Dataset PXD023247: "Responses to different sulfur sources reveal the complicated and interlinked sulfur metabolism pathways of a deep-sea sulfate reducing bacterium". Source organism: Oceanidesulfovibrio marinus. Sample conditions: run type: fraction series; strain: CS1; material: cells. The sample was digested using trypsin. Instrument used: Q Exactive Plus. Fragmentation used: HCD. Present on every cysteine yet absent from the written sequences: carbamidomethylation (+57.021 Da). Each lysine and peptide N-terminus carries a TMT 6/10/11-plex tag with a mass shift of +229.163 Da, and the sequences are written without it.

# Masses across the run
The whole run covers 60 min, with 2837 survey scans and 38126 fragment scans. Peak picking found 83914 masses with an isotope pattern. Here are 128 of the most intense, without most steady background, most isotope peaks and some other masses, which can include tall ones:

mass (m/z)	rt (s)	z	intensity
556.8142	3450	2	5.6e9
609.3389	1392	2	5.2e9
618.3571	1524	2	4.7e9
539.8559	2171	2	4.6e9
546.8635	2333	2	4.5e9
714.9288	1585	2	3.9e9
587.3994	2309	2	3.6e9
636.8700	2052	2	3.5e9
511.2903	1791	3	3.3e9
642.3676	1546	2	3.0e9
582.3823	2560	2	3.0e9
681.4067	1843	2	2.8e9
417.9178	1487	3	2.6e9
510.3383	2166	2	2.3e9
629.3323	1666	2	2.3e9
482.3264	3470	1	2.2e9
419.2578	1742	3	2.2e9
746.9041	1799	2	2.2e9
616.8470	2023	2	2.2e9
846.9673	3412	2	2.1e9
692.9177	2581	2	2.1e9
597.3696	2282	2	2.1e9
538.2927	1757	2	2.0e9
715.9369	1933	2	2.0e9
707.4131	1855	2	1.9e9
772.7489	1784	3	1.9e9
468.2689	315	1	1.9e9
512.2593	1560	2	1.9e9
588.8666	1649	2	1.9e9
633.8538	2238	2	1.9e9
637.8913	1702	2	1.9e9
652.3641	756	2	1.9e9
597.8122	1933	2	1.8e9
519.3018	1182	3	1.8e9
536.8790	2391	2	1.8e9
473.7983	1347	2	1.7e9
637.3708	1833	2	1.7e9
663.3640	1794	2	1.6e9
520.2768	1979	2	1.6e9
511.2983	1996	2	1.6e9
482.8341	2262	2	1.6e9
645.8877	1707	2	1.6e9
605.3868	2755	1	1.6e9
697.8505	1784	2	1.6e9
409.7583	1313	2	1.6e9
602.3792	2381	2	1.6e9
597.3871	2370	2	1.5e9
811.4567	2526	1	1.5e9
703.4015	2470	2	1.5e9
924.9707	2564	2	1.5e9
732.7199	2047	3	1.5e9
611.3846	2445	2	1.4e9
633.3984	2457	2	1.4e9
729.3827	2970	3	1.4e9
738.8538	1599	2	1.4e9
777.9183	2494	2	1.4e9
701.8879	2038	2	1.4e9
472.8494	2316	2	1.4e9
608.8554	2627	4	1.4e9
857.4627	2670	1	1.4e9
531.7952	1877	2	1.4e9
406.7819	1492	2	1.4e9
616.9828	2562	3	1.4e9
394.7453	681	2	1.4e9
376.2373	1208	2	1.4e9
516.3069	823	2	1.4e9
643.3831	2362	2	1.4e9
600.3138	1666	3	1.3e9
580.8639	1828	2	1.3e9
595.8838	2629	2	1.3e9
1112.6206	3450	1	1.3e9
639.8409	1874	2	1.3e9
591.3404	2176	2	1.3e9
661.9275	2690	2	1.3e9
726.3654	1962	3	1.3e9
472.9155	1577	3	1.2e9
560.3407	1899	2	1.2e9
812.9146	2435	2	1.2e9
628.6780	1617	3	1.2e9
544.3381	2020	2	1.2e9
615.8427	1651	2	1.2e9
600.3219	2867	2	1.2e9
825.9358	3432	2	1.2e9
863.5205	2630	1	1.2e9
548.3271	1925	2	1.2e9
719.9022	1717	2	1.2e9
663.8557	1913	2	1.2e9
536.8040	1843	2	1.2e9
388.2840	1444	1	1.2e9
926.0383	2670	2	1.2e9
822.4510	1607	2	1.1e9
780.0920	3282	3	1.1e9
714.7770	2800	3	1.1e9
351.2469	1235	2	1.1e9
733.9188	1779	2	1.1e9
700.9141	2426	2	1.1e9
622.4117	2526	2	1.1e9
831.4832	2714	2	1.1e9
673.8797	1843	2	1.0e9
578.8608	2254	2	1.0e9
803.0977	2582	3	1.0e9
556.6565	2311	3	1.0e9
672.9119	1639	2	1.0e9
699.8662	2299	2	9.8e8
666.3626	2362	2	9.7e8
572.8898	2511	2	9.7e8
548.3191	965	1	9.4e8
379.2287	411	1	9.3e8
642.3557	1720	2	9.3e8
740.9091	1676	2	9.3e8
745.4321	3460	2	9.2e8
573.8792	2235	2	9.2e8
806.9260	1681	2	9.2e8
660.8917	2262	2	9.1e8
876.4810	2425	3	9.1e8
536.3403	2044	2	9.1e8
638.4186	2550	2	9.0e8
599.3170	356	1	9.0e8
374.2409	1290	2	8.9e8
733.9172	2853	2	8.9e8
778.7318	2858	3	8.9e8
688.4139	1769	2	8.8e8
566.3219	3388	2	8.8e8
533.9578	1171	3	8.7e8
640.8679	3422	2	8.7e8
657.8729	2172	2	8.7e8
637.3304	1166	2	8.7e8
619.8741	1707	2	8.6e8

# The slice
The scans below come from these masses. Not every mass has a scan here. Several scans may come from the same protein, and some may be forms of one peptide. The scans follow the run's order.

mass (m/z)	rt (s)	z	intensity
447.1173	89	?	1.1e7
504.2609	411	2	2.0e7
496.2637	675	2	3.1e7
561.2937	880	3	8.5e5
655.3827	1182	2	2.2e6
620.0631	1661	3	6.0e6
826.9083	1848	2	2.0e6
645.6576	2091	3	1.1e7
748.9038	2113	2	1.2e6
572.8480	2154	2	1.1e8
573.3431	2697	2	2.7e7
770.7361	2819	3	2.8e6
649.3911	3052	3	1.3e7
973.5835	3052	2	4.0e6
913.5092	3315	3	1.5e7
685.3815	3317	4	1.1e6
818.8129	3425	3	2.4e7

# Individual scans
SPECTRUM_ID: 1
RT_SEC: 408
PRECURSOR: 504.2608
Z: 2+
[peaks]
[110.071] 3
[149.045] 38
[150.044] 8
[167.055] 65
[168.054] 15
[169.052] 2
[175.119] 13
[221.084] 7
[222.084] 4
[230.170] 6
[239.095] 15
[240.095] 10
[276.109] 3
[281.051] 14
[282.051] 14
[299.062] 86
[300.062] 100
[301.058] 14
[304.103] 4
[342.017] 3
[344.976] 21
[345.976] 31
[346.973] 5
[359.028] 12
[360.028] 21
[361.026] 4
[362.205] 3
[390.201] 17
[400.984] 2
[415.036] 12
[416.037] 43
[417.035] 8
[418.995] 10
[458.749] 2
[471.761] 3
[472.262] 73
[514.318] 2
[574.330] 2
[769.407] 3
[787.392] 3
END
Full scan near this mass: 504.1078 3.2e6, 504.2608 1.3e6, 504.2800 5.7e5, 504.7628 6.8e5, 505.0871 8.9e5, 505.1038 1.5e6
Suggested sequence: NAVGM[Oxidation]DR - 0.90
Protein: 5-methyltetrahydropteroyltriglutamate--homocysteine methyltransferase (metE, A0ABX6NJU3)
What each peak is:
* 472.262 = prec-64^2+
* 239.095 = y4-17^2+
* 175.119 = y1
* 230.170 = tag ion
* 769.407 = b6-64
* 514.318 = b3

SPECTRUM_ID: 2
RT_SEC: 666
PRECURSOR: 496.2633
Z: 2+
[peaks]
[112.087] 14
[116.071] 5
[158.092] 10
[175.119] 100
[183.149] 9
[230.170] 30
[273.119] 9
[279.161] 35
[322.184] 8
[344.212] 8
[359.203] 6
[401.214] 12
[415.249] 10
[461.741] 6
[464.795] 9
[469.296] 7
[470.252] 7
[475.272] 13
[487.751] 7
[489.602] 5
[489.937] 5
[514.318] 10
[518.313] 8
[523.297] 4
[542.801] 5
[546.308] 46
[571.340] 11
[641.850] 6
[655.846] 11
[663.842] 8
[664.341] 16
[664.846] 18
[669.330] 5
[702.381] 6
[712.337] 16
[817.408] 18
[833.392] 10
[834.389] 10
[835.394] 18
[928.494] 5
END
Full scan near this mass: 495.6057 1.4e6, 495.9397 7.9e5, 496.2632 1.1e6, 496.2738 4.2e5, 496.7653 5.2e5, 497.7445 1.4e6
Suggested sequence: NAVGMDR - 0.99
Protein: 5-methyltetrahydropteroyltriglutamate--homocysteine methyltransferase (metE, A0ABX6NJU3)
What each peak is:
* 175.119 = y1
* 230.170 = tag ion
* 817.408 = b6
* 112.087 = R-17 immonium
* 571.340 = b4
* 514.318 = b3
* 158.092 = y1-17
* 415.249 = b2
* 273.119 = y2-17
* 344.212 = b1
* 487.751 = prec-17^2+
* 702.381 = b5

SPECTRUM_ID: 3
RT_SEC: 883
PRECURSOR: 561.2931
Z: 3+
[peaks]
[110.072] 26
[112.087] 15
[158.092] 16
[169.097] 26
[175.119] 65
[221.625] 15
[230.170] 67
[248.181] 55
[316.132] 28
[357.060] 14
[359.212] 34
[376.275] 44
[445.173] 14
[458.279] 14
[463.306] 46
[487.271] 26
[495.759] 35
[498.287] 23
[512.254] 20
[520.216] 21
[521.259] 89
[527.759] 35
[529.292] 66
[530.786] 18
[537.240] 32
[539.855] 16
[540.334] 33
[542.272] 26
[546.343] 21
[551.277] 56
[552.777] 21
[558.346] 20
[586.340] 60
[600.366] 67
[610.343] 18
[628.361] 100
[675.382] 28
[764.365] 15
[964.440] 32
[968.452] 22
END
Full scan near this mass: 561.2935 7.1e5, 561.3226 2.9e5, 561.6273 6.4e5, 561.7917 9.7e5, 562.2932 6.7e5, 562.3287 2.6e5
Suggested sequence: GGQGVPAM[Oxidation]EM[Oxidation]SK - 0.90
Protein: 5-methyltetrahydropteroyltriglutamate--homocysteine methyltransferase (metE, A0ABX6NJU3)
What each peak is:
* 628.361 = b5
* 230.170 = tag ion
* 600.366 = a5
* 529.292 = b4
* 463.306 = y2
* 376.275 = y1
* 527.759 = y7^2+
* 495.759 = y7-64^2+
* 316.132 = PAM[Oxidation] internal
* 675.382 = y4-64
* 546.343 = y3-64
* 610.343 = y3
* 445.173 = PAM[Oxidation]E internal

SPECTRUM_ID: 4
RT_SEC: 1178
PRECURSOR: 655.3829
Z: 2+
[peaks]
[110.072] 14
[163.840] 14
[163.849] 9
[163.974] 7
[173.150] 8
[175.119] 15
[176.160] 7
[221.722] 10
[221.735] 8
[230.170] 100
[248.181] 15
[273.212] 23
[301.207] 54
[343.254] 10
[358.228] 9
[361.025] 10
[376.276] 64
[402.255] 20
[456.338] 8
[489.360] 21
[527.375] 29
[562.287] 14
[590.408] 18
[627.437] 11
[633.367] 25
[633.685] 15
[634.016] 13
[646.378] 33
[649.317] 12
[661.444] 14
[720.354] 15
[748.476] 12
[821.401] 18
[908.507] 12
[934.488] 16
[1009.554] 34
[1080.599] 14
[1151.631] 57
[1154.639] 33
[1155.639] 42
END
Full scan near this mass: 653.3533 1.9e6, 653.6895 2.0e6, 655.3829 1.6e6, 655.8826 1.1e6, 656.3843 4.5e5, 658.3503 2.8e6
Suggested sequence: none found

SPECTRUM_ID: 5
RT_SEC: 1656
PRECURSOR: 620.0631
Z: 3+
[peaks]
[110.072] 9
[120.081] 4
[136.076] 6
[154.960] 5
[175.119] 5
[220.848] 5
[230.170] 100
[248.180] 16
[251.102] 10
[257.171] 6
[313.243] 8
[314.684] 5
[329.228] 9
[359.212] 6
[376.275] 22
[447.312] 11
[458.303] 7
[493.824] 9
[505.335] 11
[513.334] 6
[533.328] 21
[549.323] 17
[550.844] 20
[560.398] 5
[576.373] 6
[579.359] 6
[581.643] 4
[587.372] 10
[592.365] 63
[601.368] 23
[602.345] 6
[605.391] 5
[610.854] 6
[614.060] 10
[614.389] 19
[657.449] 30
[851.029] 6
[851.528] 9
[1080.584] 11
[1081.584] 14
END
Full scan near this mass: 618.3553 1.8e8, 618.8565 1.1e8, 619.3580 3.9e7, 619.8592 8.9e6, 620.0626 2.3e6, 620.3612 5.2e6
Suggested sequence: KLNTANTPLAK - 0.99
Protein: Cyclophilin-like domain-containing protein (DQK91_16420, A0A6P1ZD12)
What each peak is:
* 230.170 = tag ion
* 592.365 = b7-18^2+
* 657.449 = y4
* 601.368 = b7^2+
* 376.275 = y1
* 550.844 = b6^2+
* 614.389 = prec-17^3+
* 447.312 = y2
* 614.060 = prec-18^3+
* 493.824 = b5^2+
* 329.228 = y4^2+
* 458.303 = b4^2+
* 560.398 = y3

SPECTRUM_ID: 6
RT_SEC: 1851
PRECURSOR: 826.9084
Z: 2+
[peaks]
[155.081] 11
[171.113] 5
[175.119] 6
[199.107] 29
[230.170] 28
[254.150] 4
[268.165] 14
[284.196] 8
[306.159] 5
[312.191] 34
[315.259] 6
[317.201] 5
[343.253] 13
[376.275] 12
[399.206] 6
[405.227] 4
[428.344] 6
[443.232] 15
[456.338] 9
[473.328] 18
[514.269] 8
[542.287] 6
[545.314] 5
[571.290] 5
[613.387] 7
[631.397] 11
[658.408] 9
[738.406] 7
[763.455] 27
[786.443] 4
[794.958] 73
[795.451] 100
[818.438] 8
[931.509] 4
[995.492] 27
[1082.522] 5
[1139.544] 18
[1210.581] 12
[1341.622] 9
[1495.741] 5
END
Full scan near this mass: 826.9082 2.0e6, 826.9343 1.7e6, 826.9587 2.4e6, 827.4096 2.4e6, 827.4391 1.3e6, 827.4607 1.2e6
Suggested sequence: no peptide assigned

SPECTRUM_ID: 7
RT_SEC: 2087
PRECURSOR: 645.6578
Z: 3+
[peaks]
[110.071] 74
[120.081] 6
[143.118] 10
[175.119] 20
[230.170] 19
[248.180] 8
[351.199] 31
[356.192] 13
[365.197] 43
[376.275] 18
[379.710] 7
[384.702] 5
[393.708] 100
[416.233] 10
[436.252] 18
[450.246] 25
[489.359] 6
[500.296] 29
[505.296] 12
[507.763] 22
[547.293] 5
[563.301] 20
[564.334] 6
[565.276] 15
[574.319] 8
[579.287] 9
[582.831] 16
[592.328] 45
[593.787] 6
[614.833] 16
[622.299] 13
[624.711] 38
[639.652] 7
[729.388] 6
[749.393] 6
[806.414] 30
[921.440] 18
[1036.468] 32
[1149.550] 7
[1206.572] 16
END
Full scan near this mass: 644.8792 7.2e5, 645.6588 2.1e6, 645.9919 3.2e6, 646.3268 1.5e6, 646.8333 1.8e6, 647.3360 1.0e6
Suggested sequence: FGASHGLDDGGLEGFAR - 0.99
Protein: Uncharacterized protein (DQK91_22475, A0A6P1ZBC6)
What each peak is:
* 393.708 = b6^2+
* 110.071 = H immonium
* 592.328 = b4
* 365.197 = b5^2+
* 1036.468 = y10
* 806.414 = y8
* 450.246 = y4
* 507.763 = b8^2+
* 175.119 = y1
* 230.170 = tag ion
* 921.440 = y9
* 1206.572 = y12
* 565.276 = b9^2+
* 622.299 = b11^2+
* 356.192 = b5-18^2+
* 505.296 = b3
* 579.287 = y5
* 574.319 = b4-18
* 639.652 = prec-18^3+
* 1149.550 = y11
* 593.787 = b10^2+
* 564.334 = a4
* 749.393 = y7
* 120.081 = F immonium
* 729.388 = b5
* 384.702 = b6-18^2+

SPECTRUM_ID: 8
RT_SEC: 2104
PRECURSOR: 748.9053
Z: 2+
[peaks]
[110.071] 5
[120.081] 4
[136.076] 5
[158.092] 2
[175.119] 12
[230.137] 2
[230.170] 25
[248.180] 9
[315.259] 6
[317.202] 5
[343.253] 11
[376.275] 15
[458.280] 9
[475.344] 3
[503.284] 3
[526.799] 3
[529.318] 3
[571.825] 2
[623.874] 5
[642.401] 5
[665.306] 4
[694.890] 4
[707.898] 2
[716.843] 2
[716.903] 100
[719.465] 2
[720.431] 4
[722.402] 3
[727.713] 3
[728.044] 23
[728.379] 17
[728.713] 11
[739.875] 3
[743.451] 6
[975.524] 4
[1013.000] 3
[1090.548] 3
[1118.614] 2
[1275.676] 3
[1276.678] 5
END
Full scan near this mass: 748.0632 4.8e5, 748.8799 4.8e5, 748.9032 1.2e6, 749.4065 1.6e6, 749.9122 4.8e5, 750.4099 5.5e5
Suggested sequence: IDALTPTM[Oxidation]YAR - 0.98
Protein: 5-methyltetrahydropteroyltriglutamate--homocysteine methyltransferase (metE, A0ABX6NJU3)
What each peak is:
* 716.903 = prec-64^2+
* 230.170 = tag ion
* 175.119 = y1
* 343.253 = b1
* 458.280 = b2
* 315.259 = a1
* 743.451 = b5
* 136.076 = Y immonium
* 642.401 = b4
* 975.524 = y9-64
* 529.318 = b3
* 1090.548 = y10-64
* 158.092 = y1-17

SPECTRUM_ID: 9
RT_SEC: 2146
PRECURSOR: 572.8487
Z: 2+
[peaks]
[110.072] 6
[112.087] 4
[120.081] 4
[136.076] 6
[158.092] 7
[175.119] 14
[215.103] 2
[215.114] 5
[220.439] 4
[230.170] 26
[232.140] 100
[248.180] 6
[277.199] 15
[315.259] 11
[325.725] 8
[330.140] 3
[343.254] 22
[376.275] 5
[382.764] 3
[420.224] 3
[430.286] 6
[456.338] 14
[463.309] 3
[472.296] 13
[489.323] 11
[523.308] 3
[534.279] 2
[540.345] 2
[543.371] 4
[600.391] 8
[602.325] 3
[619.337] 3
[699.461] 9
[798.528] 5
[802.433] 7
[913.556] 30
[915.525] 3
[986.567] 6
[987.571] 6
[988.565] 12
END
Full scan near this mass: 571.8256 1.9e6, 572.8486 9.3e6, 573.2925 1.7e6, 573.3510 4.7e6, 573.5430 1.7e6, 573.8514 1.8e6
Suggested sequence: LSLGVVDGR - 0.99
Protein: 5-methyltetrahydropteroyltriglutamate--homocysteine methyltransferase (metE, A0ABX6NJU3)
What each peak is:
* 232.140 = y2
* 913.556 = b7
* 230.170 = tag ion
* 343.254 = b1
* 175.119 = y1
* 315.259 = a1
* 699.461 = b5
* 600.391 = b4
* 158.092 = y1-17
* 430.286 = b2
* 215.114 = y2-17
* 798.528 = b6
* 543.371 = b3
* 112.087 = R-17 immonium
* 330.140 = y3-17
* 602.325 = y6
* 215.103 = VD internal

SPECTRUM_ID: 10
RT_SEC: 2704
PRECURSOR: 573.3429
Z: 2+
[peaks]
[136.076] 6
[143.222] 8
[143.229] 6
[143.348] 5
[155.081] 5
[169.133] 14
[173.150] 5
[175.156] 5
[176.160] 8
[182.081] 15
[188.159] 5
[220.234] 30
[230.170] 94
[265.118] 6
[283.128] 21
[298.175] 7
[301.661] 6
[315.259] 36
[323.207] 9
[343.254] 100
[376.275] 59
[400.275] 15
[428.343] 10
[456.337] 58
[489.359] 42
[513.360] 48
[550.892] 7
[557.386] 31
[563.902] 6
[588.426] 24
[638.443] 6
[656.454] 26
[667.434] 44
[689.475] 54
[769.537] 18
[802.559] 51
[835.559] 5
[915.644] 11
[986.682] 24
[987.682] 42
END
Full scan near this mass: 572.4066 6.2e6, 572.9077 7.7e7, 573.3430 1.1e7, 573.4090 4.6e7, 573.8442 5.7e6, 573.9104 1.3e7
Suggested sequence: AVLPGPVTY - 0.99
Protein: 5-methyltetrahydropteroyltriglutamate--homocysteine methyltransferase (metE, A0ABX6NJU3)
What each peak is:
* 230.170 = tag ion
* 513.360 = b3
* 667.434 = b5
* 283.128 = y2
* 400.275 = b2
* 182.081 = y1
* 136.076 = Y immonium
* 265.118 = y2-18

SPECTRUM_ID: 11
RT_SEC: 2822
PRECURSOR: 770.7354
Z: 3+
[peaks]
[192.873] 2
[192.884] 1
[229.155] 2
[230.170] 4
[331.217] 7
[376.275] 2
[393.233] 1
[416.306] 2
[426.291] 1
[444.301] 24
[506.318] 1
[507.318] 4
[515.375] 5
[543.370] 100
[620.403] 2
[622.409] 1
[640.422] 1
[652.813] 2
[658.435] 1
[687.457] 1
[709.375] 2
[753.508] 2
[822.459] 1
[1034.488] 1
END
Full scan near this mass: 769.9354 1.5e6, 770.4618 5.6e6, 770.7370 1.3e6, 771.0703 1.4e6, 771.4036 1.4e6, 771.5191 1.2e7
Suggested sequence: SEADSDSLVNGLALSDMK - 0.90
Protein: Cyclophilin-like domain-containing protein (DQK91_16420, A0A6P1ZD12)
What each peak is:
* 230.170 = tag ion
* 507.318 = y2
* 376.275 = y1
* 709.375 = y4
* 822.459 = y5
* 1034.488 = b8

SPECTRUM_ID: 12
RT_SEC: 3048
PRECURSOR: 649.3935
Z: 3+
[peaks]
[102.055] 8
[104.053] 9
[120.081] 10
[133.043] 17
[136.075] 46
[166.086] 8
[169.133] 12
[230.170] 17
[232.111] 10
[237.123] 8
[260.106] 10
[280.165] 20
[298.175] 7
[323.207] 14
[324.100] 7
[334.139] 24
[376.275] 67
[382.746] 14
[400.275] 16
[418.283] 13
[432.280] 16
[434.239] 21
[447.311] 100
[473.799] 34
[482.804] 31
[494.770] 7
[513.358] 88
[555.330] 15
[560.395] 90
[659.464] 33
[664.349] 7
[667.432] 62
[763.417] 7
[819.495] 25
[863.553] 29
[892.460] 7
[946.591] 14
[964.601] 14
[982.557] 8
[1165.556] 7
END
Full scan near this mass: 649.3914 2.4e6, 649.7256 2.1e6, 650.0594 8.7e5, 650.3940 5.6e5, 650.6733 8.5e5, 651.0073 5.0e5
Compared with scan 10, the neutral mass is about 800.49 Da heavier. Shared peaks include scan 10's b2, b3 and b5. Moved by the same mass: scan 10's y1 to 982.557 (y6 here).
Suggested sequence: AVLPGPVTYCVLAK - 0.99
Protein: 5-methyltetrahydropteroyltriglutamate--homocysteine methyltransferase (metE, A0ABX6NJU3)
What each peak is:
* 447.311 = y2
* 560.395 = y3
* 513.358 = b3
* 376.275 = y1
* 667.432 = b5
* 136.075 = Y immonium
* 659.464 = y4
* 863.553 = b7
* 819.495 = y5
* 280.165 = PVT-18 internal
* 133.043 = C(cam) immonium
* 230.170 = tag ion
* 400.275 = b2
* 946.591 = b8-18
* 964.601 = b8
* 232.111 = CV-28 internal
* 260.106 = CV internal
* 982.557 = y6
* 324.100 = YC internal
* 298.175 = PVT internal

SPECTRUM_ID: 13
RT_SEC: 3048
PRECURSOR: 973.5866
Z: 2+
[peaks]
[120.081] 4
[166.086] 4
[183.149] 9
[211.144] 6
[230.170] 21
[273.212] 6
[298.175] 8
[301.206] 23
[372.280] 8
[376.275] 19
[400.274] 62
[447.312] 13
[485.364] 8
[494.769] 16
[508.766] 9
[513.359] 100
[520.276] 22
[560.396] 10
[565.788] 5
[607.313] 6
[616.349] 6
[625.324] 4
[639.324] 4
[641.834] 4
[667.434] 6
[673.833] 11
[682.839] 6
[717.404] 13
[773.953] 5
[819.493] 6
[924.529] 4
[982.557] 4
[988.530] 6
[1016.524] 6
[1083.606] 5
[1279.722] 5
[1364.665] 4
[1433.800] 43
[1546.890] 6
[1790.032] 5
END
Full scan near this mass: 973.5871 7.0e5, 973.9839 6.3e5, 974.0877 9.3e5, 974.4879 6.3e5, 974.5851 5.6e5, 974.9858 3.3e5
The same neutral mass as scan 12, at another charge and at about the same time. The peaks in common include that scan's b2, b3, b5, y1, y2, y3, y5 and y6.
Suggested sequence: AVLPGPVTYCVLAK - 0.99
Protein: 5-methyltetrahydropteroyltriglutamate--homocysteine methyltransferase (metE, A0ABX6NJU3)
What each peak is:
* 513.359 = b3
* 400.274 = b2
* 1433.800 = y11
* 301.206 = b1
* 230.170 = tag ion
* 376.275 = y1
* 447.312 = y2
* 717.404 = y11^2+
* 560.396 = y3
* 183.149 = LP-28 internal
* 298.175 = PVT internal
* 485.364 = a3
* 372.280 = a2
* 273.212 = a1
* 819.493 = y5
* 1546.890 = y12
* 211.144 = LP internal
* 667.434 = b5
* 1083.606 = y7
* 773.953 = y12^2+
* 1279.722 = y9
* 982.557 = y6

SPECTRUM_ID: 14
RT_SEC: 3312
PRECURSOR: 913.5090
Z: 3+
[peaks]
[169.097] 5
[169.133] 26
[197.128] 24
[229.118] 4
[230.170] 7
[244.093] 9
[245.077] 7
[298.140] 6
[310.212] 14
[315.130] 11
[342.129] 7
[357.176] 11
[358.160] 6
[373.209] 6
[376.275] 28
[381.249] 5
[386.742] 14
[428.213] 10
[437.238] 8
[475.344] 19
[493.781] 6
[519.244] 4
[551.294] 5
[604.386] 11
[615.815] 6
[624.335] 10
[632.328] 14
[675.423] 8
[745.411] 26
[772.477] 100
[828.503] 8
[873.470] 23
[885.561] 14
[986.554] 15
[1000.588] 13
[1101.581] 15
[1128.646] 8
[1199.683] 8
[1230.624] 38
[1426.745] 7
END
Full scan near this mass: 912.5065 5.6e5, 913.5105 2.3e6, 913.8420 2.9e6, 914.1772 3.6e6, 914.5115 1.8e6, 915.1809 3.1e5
Suggested sequence: CELIQLDEPVLAQDLPAEVK - 0.99
Protein: 5-methyltetrahydropteroyltriglutamate--homocysteine methyltransferase (metE, A0ABX6NJU3)
What each peak is:
* 772.477 = y5
* 1230.624 = b8
* 376.275 = y1
* 745.411 = b4
* 169.133 = PV-28 internal
* 197.128 = PV internal
* 873.470 = b5
* 475.344 = y2
* 1101.581 = b7
* 986.554 = b6
* 310.212 = PVL internal
* 885.561 = y6
* 386.742 = y5^2+
* 632.328 = b3
* 1000.588 = y7
* 315.130 = AQD internal
* 604.386 = y3
* 357.176 = QLD internal
* 428.213 = LAQD internal
* 624.335 = PVLAQD internal
* 244.093 = QD internal
* 1199.683 = y9
* 1128.646 = y8
* 675.423 = y4
* 245.077 = DE internal
* 1426.745 = b10
* 342.129 = DEP internal
* 230.170 = tag ion
* 298.140 = PAE internal
* 358.160 = LDE internal
* 381.249 = PVLA internal
* 169.097 = PA internal
* 229.118 = LD internal
* 519.244 = b2

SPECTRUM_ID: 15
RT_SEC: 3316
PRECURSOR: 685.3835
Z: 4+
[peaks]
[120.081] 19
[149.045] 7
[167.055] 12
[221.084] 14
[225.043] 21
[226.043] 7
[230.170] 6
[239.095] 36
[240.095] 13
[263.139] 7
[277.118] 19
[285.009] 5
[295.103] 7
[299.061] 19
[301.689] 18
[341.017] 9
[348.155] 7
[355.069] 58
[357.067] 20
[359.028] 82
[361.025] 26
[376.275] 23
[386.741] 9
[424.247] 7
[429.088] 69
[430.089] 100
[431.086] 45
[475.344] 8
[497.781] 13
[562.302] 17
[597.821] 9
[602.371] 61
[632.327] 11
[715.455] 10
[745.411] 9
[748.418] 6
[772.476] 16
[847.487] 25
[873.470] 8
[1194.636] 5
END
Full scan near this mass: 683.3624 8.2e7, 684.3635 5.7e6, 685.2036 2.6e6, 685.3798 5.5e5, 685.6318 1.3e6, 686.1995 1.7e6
The same neutral mass as scan 14, in a different charge state and at about the same time. Shared peaks include scan 14's b3, b4, b5, y1, y2, y5 and y5^2+.
Suggested sequence: CELIQLDEPVLAQDLPAEVK - 0.90
Protein: 5-methyltetrahydropteroyltriglutamate--homocysteine methyltransferase (metE, A0ABX6NJU3)
What each peak is:
* 376.275 = y1
* 772.476 = y5
* 632.327 = b3
* 386.741 = y5^2+
* 745.411 = b4
* 873.470 = b5
* 475.344 = y2
* 230.170 = tag ion

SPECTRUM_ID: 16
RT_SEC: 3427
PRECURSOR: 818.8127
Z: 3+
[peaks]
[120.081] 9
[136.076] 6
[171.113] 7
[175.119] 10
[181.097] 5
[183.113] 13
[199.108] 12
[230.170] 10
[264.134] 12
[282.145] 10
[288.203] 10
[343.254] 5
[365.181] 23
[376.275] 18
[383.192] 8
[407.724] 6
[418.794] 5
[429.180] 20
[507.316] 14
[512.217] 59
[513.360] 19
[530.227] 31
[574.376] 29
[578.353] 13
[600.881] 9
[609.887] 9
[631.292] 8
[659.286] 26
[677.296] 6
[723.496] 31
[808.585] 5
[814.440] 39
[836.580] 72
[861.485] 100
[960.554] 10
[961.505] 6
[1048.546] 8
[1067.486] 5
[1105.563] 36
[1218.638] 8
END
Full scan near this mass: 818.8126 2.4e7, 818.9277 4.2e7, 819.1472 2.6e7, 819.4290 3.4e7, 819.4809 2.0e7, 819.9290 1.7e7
Suggested sequence: LGLPLLPTTTIGSFPQTAEIR - 0.99
Protein: 5-methyltetrahydropteroyltriglutamate--homocysteine methyltransferase (metE, A0ABX6NJU3)
What each peak is:
* 836.580 = b6
* 814.440 = y7
* 1105.563 = y10
* 723.496 = b5
* 513.360 = b3
* 288.203 = y2
* 230.170 = tag ion
* 175.119 = y1
* 120.081 = F immonium
* 1048.546 = y9
* 1218.638 = y11
* 961.505 = y8
* 407.724 = y7^2+
* 343.254 = b1
* 808.585 = a6

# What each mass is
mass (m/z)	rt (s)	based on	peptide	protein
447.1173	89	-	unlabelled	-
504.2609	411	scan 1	NAVGM[Oxidation]DR	metE
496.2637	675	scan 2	NAVGMDR	metE
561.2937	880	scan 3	GGQGVPAM[Oxidation]EM[Oxidation]SK	metE
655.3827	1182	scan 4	unlabelled	-
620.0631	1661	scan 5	KLNTANTPLAK	Cyclophilin-like domain-containing protein (A0A6P1ZD12)
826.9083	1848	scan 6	unlabelled	-
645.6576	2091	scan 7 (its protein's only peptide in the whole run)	FGASHGLDDGGLEGFAR	Uncharacterized protein (A0A6P1ZBC6) (rests on one peptide)
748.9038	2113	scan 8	IDALTPTM[Oxidation]YAR	metE
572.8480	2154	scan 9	LSLGVVDGR	metE
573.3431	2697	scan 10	AVLPGPVTY	metE
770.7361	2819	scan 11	SEADSDSLVNGLALSDMK	Cyclophilin-like domain-containing protein (A0A6P1ZD12)
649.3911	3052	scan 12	AVLPGPVTYCVLAK	metE
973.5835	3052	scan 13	AVLPGPVTYCVLAK	metE
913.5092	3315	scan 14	CELIQLDEPVLAQDLPAEVK	metE
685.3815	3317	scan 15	CELIQLDEPVLAQDLPAEVK	metE
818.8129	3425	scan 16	LGLPLLPTTTIGSFPQTAEIR	metE

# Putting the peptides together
- Scans 1, 2, 3, 8, 9, 10, 12, 13, 14, 15 and 16: 8 peptides of 5-methyltetrahydropteroyltriglutamate--homocysteine methyltransferase (metE, A0ABX6NJU3). These scans cover residues 100-111, 153-166, 196-215, 282-290, 309-315, 402-412 and 427-447 of its 762 residues.
- Scans 5 and 11: 2 peptides of Cyclophilin-like domain-containing protein (DQK91_16420, A0A6P1ZD12). These scans cover residues 22-39 and 211-221 of its 278 residues.